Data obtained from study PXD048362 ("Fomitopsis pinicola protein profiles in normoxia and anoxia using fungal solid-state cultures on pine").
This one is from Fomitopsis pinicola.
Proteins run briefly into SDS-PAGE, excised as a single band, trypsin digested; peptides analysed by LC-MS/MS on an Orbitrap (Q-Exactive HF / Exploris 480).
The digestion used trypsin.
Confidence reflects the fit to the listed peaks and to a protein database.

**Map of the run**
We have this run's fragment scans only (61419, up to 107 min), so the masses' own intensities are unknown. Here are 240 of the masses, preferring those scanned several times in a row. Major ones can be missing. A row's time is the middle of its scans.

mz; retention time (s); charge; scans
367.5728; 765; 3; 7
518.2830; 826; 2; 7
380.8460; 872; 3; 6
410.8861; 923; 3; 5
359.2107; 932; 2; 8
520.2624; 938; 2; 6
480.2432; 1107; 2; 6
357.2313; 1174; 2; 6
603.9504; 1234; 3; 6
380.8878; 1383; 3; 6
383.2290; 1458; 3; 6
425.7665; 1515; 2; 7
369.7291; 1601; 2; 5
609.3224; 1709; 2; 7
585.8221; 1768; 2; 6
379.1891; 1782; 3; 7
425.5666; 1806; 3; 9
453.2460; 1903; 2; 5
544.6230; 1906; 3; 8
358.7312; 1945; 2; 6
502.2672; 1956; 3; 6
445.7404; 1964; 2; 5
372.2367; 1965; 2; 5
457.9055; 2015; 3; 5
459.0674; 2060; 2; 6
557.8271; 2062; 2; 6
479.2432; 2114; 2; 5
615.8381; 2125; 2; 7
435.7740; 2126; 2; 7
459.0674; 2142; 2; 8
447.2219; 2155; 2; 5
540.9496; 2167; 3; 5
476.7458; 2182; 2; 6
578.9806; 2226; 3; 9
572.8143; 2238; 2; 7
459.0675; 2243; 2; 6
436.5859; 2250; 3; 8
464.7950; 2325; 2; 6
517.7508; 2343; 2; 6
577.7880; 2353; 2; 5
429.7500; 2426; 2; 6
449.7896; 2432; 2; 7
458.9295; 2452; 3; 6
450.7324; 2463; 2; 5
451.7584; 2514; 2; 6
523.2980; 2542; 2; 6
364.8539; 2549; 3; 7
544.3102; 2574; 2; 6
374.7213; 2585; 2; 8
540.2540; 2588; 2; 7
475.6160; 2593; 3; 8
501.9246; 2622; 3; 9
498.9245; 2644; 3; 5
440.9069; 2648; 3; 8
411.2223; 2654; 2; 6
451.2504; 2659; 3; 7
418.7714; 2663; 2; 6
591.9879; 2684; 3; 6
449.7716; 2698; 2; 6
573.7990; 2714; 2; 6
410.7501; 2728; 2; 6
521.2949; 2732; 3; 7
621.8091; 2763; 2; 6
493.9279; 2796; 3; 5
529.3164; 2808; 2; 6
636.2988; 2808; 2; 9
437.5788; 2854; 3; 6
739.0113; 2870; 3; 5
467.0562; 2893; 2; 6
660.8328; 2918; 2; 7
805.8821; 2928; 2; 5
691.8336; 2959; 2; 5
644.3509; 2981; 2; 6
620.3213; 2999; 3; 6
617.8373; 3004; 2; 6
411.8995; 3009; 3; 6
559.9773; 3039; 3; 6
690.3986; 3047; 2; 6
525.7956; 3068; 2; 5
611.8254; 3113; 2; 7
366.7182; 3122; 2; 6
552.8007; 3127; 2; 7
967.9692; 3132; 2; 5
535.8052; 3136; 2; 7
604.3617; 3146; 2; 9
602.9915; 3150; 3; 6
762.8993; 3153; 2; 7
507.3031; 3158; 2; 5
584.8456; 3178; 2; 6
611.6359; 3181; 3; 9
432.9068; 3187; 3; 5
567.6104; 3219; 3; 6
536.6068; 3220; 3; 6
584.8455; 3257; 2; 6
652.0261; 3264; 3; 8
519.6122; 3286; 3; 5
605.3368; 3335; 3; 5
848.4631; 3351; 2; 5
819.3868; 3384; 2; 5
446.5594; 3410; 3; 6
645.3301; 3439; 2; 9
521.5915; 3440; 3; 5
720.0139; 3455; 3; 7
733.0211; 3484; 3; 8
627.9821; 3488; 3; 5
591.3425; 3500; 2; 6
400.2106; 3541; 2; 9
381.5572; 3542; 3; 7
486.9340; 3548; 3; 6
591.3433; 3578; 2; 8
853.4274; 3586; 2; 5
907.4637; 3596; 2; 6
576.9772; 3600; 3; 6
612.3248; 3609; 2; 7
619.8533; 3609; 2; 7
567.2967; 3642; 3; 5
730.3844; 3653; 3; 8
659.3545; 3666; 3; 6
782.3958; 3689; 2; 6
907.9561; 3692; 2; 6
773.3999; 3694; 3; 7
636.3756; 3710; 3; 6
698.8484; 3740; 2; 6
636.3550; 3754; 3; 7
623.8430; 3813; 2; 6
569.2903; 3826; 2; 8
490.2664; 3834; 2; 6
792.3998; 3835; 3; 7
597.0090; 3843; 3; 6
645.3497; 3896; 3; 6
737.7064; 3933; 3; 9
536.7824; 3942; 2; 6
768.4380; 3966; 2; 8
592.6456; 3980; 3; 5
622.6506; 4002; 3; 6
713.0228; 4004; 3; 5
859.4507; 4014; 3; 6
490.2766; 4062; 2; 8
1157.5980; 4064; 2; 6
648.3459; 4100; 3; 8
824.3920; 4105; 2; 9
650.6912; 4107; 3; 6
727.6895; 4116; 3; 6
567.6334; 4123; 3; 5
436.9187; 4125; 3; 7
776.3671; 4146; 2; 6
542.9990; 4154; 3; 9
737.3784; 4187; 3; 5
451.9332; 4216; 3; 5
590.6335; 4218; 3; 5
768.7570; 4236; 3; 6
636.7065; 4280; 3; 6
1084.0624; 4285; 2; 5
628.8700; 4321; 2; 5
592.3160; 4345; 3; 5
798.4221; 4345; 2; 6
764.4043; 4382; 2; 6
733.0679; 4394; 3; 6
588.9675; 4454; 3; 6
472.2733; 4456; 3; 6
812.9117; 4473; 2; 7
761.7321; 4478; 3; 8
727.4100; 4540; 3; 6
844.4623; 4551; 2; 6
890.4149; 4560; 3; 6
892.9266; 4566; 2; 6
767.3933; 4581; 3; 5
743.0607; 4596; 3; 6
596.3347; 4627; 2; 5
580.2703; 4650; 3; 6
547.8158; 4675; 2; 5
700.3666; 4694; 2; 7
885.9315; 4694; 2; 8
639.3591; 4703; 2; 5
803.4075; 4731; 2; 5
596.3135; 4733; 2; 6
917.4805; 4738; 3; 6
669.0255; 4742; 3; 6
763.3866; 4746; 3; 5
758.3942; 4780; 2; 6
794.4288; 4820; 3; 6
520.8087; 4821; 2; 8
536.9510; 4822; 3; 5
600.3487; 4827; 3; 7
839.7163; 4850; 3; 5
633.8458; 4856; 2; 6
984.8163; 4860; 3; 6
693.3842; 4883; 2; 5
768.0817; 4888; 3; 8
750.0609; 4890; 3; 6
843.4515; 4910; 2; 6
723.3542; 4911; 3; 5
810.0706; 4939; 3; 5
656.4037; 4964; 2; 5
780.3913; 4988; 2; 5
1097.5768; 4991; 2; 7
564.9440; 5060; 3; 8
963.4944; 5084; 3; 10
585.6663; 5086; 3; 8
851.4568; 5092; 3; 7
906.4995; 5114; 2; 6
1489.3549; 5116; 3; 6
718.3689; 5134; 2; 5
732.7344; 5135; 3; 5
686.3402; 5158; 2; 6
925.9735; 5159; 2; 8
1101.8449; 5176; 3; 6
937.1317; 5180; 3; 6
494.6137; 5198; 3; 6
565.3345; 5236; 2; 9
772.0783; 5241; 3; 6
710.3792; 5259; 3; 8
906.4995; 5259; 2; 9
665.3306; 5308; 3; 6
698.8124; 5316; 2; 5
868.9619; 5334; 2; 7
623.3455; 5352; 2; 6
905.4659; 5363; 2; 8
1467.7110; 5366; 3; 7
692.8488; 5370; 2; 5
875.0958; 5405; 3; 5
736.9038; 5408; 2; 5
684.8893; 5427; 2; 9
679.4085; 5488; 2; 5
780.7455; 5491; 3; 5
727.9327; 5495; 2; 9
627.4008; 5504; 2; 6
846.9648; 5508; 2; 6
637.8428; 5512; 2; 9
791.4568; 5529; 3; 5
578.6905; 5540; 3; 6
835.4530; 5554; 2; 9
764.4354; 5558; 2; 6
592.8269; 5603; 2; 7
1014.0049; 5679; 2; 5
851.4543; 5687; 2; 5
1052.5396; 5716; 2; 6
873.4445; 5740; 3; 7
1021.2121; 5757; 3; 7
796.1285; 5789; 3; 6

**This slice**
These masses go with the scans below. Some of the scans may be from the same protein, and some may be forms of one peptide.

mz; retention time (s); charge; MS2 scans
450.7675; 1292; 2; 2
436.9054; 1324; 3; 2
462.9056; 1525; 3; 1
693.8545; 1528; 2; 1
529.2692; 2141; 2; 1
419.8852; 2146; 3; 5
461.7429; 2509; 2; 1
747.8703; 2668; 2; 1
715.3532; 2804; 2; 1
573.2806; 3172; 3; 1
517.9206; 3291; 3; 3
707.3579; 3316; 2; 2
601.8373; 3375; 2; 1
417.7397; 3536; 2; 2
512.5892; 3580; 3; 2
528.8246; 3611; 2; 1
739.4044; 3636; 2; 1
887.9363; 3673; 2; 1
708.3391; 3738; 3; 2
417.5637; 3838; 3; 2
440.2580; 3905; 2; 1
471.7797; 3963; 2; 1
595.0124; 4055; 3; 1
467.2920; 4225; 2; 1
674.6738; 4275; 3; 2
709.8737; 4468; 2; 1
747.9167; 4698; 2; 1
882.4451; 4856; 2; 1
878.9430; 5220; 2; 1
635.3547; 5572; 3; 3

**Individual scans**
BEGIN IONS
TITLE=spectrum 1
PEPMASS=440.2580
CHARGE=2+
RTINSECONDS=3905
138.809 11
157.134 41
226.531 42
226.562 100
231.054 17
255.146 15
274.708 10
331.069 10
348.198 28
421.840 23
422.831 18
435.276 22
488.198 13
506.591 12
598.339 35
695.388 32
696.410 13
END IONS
Annotated peaks: 157.134: a2 | 598.339: y4 | 695.388: y5 | 348.198: y5++ | 435.276: y3
ID: ALPYFLR
Certainty: fairly confident

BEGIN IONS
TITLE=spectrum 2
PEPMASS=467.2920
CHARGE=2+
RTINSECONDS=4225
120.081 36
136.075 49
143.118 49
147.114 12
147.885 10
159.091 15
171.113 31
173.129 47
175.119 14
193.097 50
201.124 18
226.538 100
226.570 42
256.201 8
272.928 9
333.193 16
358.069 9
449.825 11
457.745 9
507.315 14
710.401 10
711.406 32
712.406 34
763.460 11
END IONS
Annotated peaks: no assignments
ID: no confident match

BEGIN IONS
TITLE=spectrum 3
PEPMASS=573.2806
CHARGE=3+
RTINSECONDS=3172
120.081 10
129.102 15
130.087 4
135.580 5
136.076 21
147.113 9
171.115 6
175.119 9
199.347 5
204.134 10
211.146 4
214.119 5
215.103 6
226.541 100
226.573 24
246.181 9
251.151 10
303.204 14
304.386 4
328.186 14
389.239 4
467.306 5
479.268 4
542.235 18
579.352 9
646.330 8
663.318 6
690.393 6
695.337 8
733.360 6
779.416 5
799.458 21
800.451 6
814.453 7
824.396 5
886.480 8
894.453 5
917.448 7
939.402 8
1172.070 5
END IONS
Annotated peaks: 136.076: imm(Y) | 129.102: y1-H2O | 303.204: y3 | 204.134: y2 | 251.151: b2 | 579.352: y5 | 147.113: y1 | 939.402: b8 | 695.337: b6 | 690.393: y6-H2O | 894.453: y8 | 130.087: y1-NH3 | 479.268: b4
ID: LHLDSEEDAEYIVGK
Certainty: confident

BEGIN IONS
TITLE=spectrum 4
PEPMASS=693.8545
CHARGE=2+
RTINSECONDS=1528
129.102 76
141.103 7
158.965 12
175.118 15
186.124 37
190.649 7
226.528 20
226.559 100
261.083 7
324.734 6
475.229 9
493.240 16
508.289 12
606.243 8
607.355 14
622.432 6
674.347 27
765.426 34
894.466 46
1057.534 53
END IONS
Annotated peaks: 1057.534: y9 | 894.466: y8 | 765.426: y7 | 493.240: b5 | 175.118: y1 | 607.355: y5 | 508.289: y4 | 475.229: b5-H2O
ID: SGGKYEGTVGLYR
Certainty: confident

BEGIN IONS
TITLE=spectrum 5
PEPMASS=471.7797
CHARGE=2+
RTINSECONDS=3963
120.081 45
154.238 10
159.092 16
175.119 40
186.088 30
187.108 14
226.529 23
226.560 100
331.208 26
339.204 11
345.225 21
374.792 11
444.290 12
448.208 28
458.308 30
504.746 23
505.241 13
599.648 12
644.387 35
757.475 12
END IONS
Annotated peaks: 175.119: y1 | 644.387: y5 | 186.088: b2 | 458.308: y4 | 345.225: y3 | 159.092: imm(W) | 757.475: y6
ID: ANLWLGIR
Certainty: fairly confident

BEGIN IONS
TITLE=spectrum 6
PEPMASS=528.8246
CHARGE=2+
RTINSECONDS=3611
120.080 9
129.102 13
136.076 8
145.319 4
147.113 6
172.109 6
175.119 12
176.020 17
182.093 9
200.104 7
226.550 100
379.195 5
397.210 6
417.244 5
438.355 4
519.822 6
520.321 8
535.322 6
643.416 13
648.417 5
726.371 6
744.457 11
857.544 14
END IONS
Annotated peaks: 857.544: y7 | 643.416: y5 | 175.119: y1 | 744.457: y6 | 182.093: b2-H2O | 520.321: p-NH3++ | 200.104: b2 | 172.109: a2 | 519.822: p-H2O++ | 397.210: b4-NH3 | 417.244: y3
ID: QALTLIIER
Certainty: confident

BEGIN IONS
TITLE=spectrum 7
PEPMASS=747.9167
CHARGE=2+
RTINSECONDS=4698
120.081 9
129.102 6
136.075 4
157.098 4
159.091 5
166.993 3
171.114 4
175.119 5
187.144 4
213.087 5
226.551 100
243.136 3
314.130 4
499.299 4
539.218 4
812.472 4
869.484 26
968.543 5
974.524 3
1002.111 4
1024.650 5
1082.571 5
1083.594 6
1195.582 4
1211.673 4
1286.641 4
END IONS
Annotated peaks: 869.484: y8 | 968.543: y9 | 175.119: y1 | 171.114: b2 | 812.472: y7 | 499.299: y4
ID: GLLENVGAEINPIR
Certainty: fairly confident

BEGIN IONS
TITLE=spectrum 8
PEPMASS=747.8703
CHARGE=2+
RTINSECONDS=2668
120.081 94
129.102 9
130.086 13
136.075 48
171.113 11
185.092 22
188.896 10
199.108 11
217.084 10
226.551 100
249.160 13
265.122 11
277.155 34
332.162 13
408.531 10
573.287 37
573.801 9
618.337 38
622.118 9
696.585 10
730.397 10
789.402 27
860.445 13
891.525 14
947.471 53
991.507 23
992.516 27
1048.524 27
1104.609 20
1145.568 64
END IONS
Annotated peaks: 120.081: imm(F) | 1145.568: y11 | 947.471: y9 | 618.337: y5 | 573.287: y11++ | 1048.524: y10 | 789.402: y7 | 185.092: b2-H2O | 860.445: y8 | 332.162: b3-H2O | 171.113: int. PT-CO | 199.108: int. PT
ID: TTFPTSAGNPQFAR
Certainty: fairly confident

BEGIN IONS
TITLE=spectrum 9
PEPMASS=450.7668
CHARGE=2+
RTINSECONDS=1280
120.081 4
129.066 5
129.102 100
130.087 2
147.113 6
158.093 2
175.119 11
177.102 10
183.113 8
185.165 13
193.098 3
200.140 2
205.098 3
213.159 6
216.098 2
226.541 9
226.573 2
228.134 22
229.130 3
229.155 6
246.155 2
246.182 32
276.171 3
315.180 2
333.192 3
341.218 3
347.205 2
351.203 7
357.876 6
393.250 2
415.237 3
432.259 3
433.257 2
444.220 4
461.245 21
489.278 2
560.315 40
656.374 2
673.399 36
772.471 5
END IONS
Annotated peaks: 560.315: y5 | 673.399: y6 | 228.134: b3 | 461.245: y4 | 185.165: int. VL-CO | 175.119: y1 | 213.159: int. VL | 772.471: y7 | 129.066: b2 | 444.220: y4-NH3 | 341.218: b4 | 229.130: y2-NH3 | 158.093: y1-NH3 | 246.155: y2 | 347.205: y3 | 216.098: int. NT | 200.140: a3 | 656.374: y6-NH3
ID: GAVLVNTAR
Certainty: confident

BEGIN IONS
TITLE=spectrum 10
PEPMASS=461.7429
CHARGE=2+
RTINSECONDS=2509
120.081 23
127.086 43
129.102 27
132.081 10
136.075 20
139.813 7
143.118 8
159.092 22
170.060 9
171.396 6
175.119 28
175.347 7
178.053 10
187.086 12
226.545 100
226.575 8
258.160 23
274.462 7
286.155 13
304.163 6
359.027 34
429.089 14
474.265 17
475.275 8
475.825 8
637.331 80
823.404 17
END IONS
Annotated peaks: 637.331: y5 | 175.119: y1 | 258.160: a2 | 159.092: imm(W) | 136.075: imm(Y) | 474.265: y4 | 823.404: y6 | 286.155: b2 | 304.163: y2
ID: VWYAVER
Certainty: fairly confident

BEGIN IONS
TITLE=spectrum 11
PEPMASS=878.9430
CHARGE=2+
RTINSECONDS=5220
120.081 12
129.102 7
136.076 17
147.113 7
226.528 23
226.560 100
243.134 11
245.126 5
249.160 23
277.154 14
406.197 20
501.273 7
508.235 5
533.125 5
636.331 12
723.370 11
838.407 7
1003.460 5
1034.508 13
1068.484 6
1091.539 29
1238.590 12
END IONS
Annotated peaks: 1091.539: y11 | 249.160: a2 | 406.197: b3 | 136.076: imm(Y) | 277.154: b2 | 1034.508: b9 | 120.081: imm(F) | 636.331: y6 | 1238.590: y12 | 243.134: int. LE | 723.370: b6 | 501.273: b4-H2O | 838.407: y8 | 147.113: y1 | 129.102: y1-H2O
ID: YLELFGPVDSPASSFK
Certainty: confident

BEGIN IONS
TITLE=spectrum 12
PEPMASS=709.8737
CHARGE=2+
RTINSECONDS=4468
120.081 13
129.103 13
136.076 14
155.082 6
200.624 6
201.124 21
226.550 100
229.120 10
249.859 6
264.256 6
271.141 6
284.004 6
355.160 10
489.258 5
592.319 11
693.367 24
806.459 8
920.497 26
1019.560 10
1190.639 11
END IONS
Annotated peaks: 920.497: y9 | 693.367: y7 | 201.124: a2 | 120.081: imm(F) | 592.319: y6 | 1190.639: y12 | 1019.560: y10 | 229.120: b2 | 806.459: y8 | 271.141: int. GNV
ID: DIGNVNITFGVGGR
Certainty: fairly confident

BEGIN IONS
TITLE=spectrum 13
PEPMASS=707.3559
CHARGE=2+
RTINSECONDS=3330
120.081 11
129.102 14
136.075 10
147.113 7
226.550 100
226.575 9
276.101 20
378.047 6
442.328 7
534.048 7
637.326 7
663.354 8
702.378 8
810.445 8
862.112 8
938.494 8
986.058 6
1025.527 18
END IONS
Annotated peaks: 276.101: b3 | 1025.527: y9 | 129.102: y1-H2O | 120.081: imm(F) | 938.494: y8 | 147.113: y1
ID: MGSLSQFQSTLSK
Certainty: confident

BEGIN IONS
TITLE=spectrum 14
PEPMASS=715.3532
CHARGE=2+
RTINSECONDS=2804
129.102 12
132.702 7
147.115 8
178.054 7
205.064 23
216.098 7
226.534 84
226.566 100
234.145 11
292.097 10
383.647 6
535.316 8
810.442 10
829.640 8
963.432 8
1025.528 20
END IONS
Relative to scan 13, the neutral mass is about 15.99 Da heavier. Recurring here: scan 13's y1 and y9. Moved by the same mass: scan 13's b3 to 292.097.
Annotated peaks: 205.064: b2 | 1025.528: y9 | 129.102: y1-H2O | 234.145: y2 | 292.097: b3 | 810.442: y7 | 147.115: y1
ID: M[Oxidation]GSLSQFQSTLSK
Certainty: confident

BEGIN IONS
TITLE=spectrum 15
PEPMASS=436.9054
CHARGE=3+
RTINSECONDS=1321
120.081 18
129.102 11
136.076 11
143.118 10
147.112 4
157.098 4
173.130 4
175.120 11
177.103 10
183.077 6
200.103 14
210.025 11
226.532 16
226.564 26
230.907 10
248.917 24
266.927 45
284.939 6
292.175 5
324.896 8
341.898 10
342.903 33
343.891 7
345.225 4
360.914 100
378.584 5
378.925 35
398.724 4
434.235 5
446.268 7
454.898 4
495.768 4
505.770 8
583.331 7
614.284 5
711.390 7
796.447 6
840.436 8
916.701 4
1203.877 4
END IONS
Annotated peaks: 200.103: b2 | 175.120: y1 | 840.436: y7 | 505.770: y9++ | 711.390: y6 | 583.331: y5 | 446.268: y4 | 183.077: b2-NH3 | 345.225: y3
ID: AQVGIEQHTIGR
Certainty: fairly confident

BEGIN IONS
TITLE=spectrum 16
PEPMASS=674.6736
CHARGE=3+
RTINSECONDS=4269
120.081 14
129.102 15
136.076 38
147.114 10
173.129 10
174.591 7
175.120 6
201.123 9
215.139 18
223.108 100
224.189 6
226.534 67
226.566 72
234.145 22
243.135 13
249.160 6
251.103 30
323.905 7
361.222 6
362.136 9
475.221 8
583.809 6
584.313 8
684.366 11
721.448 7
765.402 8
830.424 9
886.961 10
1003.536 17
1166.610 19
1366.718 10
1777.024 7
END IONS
Annotated peaks: 223.108: a2 | 136.076: imm(Y) | 251.103: b2 | 234.145: y2 | 1166.610: y10 | 215.139: y4-NH3++ | 1003.536: y9 | 129.102: y1-H2O | 243.135: int. IE | 1366.718: y12 | 173.129: int. SL-CO | 147.114: y1 | 201.123: int. SL | 584.313: y10++ 13C | 475.221: b4-H2O | 765.402: y13++ | 583.809: y10++
ID: SYIEYSLYDQADKLVSK
Certainty: fairly confident

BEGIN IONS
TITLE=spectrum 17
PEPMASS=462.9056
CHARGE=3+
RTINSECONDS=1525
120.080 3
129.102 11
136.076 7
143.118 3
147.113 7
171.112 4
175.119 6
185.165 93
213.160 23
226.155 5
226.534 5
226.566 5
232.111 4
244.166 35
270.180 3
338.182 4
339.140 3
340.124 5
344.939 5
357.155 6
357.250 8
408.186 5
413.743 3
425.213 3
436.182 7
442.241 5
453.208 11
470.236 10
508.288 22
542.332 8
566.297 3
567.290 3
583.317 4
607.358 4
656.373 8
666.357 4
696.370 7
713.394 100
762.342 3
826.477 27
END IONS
Same neutral mass as scan 4, in a different charge state and at about the same time. Recurring here: scan 4's y1, y4 and y5.
Annotated peaks: 508.288: y4 | 136.076: imm(Y) | 175.119: y1 | 338.182: y2 | 607.358: y5 | 762.342: b8-H2O
ID: SGGKYEGTVGLYR
Certainty: fairly confident
Probably mixed in: VLGNGQLPK [z=2] - 147.113: y1 | 213.160: b2 | 244.166: y2 | 270.180: b3 | 357.250: y3 | 542.332: y5 | 656.373: y6 | 713.394: y7 | 826.477: y8

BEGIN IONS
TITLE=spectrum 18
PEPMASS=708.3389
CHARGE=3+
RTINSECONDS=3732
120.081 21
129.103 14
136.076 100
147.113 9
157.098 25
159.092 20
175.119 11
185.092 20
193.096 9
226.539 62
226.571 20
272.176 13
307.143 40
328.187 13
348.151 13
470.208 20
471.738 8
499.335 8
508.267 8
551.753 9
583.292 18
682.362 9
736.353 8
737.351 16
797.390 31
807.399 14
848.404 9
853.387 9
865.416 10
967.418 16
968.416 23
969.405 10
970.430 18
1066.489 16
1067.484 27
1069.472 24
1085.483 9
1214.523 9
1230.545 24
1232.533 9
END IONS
Annotated peaks: 136.076: imm(Y) | 307.143: y2 | 797.390: y6 | 1067.484: b10-H2O | 470.208: y3 | 159.092: imm(W) | 583.292: y4 | 807.399: b8 | 129.103: y1-H2O | 272.176: a2 | 328.187: int. IDV | 682.362: y5 | 1085.483: b10 | 147.113: y1 | 508.267: b4
ID: WIAHNGAGYDQIDVLYC[Carbamidomethyl]K
Certainty: confident

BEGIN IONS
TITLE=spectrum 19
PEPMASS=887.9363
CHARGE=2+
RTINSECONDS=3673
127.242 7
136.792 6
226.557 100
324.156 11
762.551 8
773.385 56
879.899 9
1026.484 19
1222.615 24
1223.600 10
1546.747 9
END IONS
Annotated peaks: 773.385: y13++ | 1222.615: y10 | 1026.484: y8 | 324.156: int. PPE
ID: QTPPEPVPESEVYFR
Certainty: tentative

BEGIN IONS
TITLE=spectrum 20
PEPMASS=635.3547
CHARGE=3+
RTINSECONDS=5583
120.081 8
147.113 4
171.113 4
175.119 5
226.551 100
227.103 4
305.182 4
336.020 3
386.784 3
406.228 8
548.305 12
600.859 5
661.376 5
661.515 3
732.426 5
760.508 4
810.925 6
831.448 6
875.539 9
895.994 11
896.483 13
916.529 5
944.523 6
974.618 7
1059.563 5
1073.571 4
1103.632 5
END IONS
Annotated peaks: 548.305: y6 | 895.994: y17++ | 120.081: imm(F) | 406.228: y4 | 831.448: b7 | 944.523: b8 | 810.925: y15++ | 916.529: a8 | 732.426: y8 | 661.376: y7 | 147.113: y1 | 305.182: y3 | 171.113: b2
ID: IGLFDREIIDALAATGTK
Certainty: confident

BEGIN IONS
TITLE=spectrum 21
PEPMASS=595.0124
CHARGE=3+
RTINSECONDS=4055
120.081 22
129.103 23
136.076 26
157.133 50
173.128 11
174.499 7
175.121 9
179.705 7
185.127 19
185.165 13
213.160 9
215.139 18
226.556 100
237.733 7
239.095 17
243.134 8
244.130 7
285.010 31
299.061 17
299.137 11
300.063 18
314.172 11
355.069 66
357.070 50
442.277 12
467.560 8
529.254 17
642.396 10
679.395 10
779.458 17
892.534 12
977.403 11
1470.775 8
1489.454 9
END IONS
Annotated peaks: 157.133: a2 | 185.127: b2 | 779.458: y7 | 442.277: y4 | 892.534: y8 | 314.172: b3 | 642.396: y6 | 175.121: y1
ID: AIELLVDHIHSIPIGR
Certainty: fairly confident

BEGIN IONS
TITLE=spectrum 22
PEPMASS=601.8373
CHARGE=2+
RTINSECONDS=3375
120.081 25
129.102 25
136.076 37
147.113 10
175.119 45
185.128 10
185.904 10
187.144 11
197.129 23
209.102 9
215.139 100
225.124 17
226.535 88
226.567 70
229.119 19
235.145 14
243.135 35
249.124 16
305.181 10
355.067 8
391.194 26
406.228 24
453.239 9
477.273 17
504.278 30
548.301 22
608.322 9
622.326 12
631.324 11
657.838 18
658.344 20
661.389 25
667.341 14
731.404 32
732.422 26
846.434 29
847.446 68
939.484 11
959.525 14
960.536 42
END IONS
Compared with scan 20, the neutral mass is about 701.38 Da lighter. Recurring here: that scan's y1, y3, y4, y6, y7 and y8. Moved by the same mass: that scan's b8 to 243.135 (b2 here).
Annotated peaks: 215.139: a2 | 847.446: y9 | 960.536: y10 | 243.135: b2 | 732.422: y8 | 661.389: y7 | 129.102: y1-H2O | 406.228: y4 | 548.301: y6 | 225.124: b2-H2O | 477.273: y5 | 147.113: y1 | 305.181: y3 | 453.239: b4-H2O
ID: EIIDALAATGTK
Certainty: confident

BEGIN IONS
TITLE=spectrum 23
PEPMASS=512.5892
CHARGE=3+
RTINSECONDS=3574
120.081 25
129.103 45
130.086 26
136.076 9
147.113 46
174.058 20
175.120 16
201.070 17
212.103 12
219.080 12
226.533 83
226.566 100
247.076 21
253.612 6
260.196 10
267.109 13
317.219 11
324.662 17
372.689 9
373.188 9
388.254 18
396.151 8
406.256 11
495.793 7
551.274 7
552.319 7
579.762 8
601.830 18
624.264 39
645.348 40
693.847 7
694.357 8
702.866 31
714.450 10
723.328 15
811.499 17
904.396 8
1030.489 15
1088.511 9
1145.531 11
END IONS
Annotated peaks: 147.113: y1 | 129.103: y1-H2O | 645.348: y12++ | 702.866: y13++ | 130.086: y1-NH3 | 120.081: imm(F) | 247.076: b2 | 601.830: y11++ | 388.254: y4 | 219.080: a2 | 317.219: y3 | 260.196: y2 | 694.357: y13-NH3++ | 495.793: y9++ | 693.847: y13-H2O++
ID: MDSPDRADFLAGLK
Certainty: confident

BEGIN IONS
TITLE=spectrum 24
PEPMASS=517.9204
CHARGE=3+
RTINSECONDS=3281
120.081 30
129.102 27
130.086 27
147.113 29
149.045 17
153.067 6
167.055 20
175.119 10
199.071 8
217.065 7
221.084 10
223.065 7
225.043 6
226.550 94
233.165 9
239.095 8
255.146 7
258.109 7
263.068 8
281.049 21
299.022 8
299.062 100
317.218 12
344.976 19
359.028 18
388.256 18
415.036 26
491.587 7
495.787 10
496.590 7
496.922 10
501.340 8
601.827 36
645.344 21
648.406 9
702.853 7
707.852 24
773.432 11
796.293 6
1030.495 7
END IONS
Compared with scan 23, the neutral mass is about 15.99 Da heavier. Recurring here: scan 23's y1, y3, y4, y9++, y11++, y12++ and y13++. Moved by the same mass: scan 23's b2 to 263.068.
Annotated peaks: 601.827: y11++ | 120.081: imm(F) | 147.113: y1 | 129.102: y1-H2O | 130.086: y1-NH3 | 645.344: y12++ | 388.256: y4 | 317.218: y3 | 495.787: y9++ | 496.922: p-CH4SO+++ 13C | 648.406: y6 | 263.068: b2 | 199.071: b2-CH4SO | 501.340: y5 | 496.590: p-CH4SO+++ | 702.853: y13++
ID: M[Oxidation]DSPDRADFLAGLK
Certainty: confident

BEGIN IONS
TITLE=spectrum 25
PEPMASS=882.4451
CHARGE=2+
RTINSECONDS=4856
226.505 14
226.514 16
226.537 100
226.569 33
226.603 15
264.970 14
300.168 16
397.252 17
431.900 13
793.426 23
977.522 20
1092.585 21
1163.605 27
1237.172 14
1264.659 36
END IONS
Annotated peaks: 1264.659: y12 | 1163.605: y11 | 793.426: y7 | 1092.585: y10 | 977.522: y9
ID: AGEELTADALGIVGYER
Certainty: fairly confident

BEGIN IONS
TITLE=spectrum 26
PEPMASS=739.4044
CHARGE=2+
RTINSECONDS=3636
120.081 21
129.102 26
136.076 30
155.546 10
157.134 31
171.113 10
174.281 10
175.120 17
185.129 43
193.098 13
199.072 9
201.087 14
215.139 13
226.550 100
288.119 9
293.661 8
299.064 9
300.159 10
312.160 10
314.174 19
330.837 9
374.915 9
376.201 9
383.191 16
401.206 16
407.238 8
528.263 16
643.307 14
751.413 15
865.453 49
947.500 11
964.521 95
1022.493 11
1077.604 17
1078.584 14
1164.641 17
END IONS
Annotated peaks: 964.521: y8 | 865.453: y7 | 185.129: b2 | 157.134: a2 | 136.076: imm(Y) | 314.174: b3 | 1077.604: y9 | 175.120: y1 | 1164.641: y10 | 383.191: b4-H2O | 401.206: b4 | 751.413: y6 | 201.087: int. AE | 947.500: y8-NH3 | 288.119: int. AES
ID: LAESIVNSVQYVR
Certainty: confident

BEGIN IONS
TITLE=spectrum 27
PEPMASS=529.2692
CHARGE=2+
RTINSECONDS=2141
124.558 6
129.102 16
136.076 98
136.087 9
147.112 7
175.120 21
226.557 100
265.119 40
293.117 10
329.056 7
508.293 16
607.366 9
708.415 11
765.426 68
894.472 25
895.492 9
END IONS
Compared with scan 4, the neutral mass is about 329.17 Da lighter. The peaks in common include scan 4's y1, y4, y5, y7 and y8.
Annotated peaks: 136.076: imm(Y) | 765.426: y7 | 265.119: a2 | 894.472: y8 | 175.120: y1 | 508.293: y4 | 708.415: y6 | 293.117: b2 | 607.366: y5
ID: YEGTVGLYR
Certainty: confident

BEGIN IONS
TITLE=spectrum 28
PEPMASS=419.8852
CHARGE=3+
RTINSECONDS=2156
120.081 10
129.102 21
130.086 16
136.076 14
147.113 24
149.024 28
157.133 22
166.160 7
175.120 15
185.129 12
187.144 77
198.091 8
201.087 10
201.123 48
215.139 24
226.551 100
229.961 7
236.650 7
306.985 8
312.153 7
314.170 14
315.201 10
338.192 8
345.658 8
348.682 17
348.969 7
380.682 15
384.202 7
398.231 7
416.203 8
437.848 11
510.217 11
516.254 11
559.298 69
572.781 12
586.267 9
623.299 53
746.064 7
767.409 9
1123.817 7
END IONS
Annotated peaks: 559.298: y5-CH4SO | 623.299: y5 | 157.133: a2 | 348.682: y6-CH4SO++ | 175.120: y1 | 380.682: y6++ | 314.170: b3 | 572.781: y10++ | 185.129: b2 | 120.081: imm(F) | 416.203: y7++ | 384.202: y7-CH4SO++ | 312.153: y5++
ID: LAELAHGFPM[Oxidation]R
Certainty: confident

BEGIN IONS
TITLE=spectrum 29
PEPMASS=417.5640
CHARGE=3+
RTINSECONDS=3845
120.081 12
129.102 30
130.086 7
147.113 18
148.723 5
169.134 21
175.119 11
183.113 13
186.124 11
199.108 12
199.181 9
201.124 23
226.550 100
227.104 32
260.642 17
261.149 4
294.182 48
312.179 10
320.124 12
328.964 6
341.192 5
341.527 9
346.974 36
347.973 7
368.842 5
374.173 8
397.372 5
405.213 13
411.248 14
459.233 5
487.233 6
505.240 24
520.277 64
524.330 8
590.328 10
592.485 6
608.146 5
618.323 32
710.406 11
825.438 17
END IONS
Annotated peaks: 520.277: y4 | 294.182: y2 | 618.323: b6 | 129.102: y1-H2O | 505.240: b5 | 147.113: y1 | 260.642: y4++ | 405.213: y3-H2O | 320.124: int. GFD | 120.081: imm(F) | 186.124: b2 | 590.328: a6 | 374.173: int. PEF | 130.086: y1-NH3 | 487.233: b5-H2O
ID: GKGFDIIPEFK
Certainty: confident

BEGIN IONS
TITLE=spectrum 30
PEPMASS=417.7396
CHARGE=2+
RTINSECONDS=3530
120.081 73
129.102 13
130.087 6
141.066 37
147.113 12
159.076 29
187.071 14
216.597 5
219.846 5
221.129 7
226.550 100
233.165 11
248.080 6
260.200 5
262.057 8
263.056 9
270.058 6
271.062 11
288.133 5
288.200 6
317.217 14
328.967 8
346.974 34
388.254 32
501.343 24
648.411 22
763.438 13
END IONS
Compared with scan 23, this peptide measures about 701.28 Da lighter. Recurring here: that scan's y1, y2, y3 and y4.
Annotated peaks: 120.081: imm(F) | 388.254: y4 | 159.076: a2 | 501.343: y5 | 648.411: y6 | 187.071: b2 | 317.217: y3 | 129.102: y1-H2O | 763.438: y7 | 147.113: y1 | 130.087: y1-NH3 | 260.200: y2
ID: ADFLAGLK
Certainty: confident

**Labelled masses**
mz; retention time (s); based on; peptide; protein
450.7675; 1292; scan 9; GAVLVNTAR; 2-hydroxyacid dehydrogenase (S8DML3)
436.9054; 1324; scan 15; AQVGIEQHTIGR; Protein kinase domain-containing protein (S8FBU3)
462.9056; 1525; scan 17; SGGKYEGTVGLYR; 2-hydroxyacid dehydrogenase (S8DML3)
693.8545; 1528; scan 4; SGGKYEGTVGLYR; 2-hydroxyacid dehydrogenase (S8DML3)
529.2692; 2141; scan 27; YEGTVGLYR; 2-hydroxyacid dehydrogenase (S8DML3)
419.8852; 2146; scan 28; LAELAHGFPM[Oxidation]R; 2-hydroxyacid dehydrogenase (S8DML3)
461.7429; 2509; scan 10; VWYAVER; PCI domain-containing protein (S8E7A2)
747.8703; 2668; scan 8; TTFPTSAGNPQFAR; PCI domain-containing protein (S8E7A2)
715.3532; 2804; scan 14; M[Oxidation]GSLSQFQSTLSK; PCI domain-containing protein (S8E7A2)
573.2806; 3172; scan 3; LHLDSEEDAEYIVGK; PCI domain-containing protein (S8E7A2)
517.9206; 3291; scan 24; M[Oxidation]DSPDRADFLAGLK; 2-hydroxyacid dehydrogenase (S8DML3)
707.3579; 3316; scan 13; MGSLSQFQSTLSK; PCI domain-containing protein (S8E7A2)
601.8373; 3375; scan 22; EIIDALAATGTK; 2-hydroxyacid dehydrogenase (S8DML3)
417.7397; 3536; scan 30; ADFLAGLK; 2-hydroxyacid dehydrogenase (S8DML3)
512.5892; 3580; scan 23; MDSPDRADFLAGLK; 2-hydroxyacid dehydrogenase (S8DML3)
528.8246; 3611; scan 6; QALTLIIER; Vacuolar protein sorting-associated protein 41 (S8FHJ5)
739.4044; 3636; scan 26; LAESIVNSVQYVR; Protein kinase domain-containing protein (S8FBU3)
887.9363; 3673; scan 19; QTPPEPVPESEVYFR (uncertain); PCI domain-containing protein (S8E7A2), if the peptide is right
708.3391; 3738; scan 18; WIAHNGAGYDQIDVLYC[Carbamidomethyl]K; 2-hydroxyacid dehydrogenase (S8DML3)
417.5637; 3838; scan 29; GKGFDIIPEFK; 2-hydroxyacid dehydrogenase (S8DML3)
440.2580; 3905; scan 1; ALPYFLR; Vacuolar protein sorting-associated protein 41 (S8FHJ5)
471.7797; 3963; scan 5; ANLWLGIR; Protein kinase domain-containing protein (S8FBU3)
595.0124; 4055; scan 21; AIELLVDHIHSIPIGR; Vacuolar protein sorting-associated protein 41 (S8FHJ5)
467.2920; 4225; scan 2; no label; -
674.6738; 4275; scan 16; SYIEYSLYDQADKLVSK; PCI domain-containing protein (S8E7A2)
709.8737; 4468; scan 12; DIGNVNITFGVGGR; Chord-domain-containing protein (S8G7G1)
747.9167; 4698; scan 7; GLLENVGAEINPIR; Vacuolar protein sorting-associated protein 41 (S8FHJ5)
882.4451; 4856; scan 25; AGEELTADALGIVGYER; Vacuolar protein sorting-associated protein 41 (S8FHJ5)
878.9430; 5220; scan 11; YLELFGPVDSPASSFK; Chord-domain-containing protein (S8G7G1)
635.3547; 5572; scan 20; IGLFDREIIDALAATGTK; 2-hydroxyacid dehydrogenase (S8DML3)

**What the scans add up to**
- Scans 1, 6, 7, 21 and 25: 5 peptides of Vacuolar protein sorting-associated protein 41 (FOMPIDRAFT_1162636, S8FHJ5, Fomitopsis schrenkii). These scans cover residues 296-312, 530-536, 587-602, 688-696 and 732-745 of its 887 residues.
- Scans 3, 8, 10, 13, 14 and 16: 5 peptides of PCI domain-containing protein (FOMPIDRAFT_1146329, S8E7A2, Fomitopsis schrenkii). These scans cover residues 174-180, 221-251, 334-346 and 391-405 of its 503 residues. Scan 19 may belong here too.
- Scans 4, 9, 17, 18, 20, 22, 23, 24, 27, 28, 29 and 30: 10 peptides of 2-hydroxyacid dehydrogenase (FOMPIDRAFT_1026385, S8DML3, Fomitopsis schrenkii). These scans cover residues 30-56, 64-99, 172-182, 241-249 and 323-333 of its 333 residues.
- Scans 5, 15 and 26: 3 peptides of Protein kinase domain-containing protein (FOMPIDRAFT_1164267, S8FBU3, Fomitopsis schrenkii). These scans cover residues 195-202, 818-830 and 1016-1027 of its 1418 residues.
- Scans 11 and 12: 2 peptides of Chord-domain-containing protein (FOMPIDRAFT_83840, S8G7G1, Fomitopsis schrenkii). These scans cover residues 268-283 and 310-323 of its 345 residues.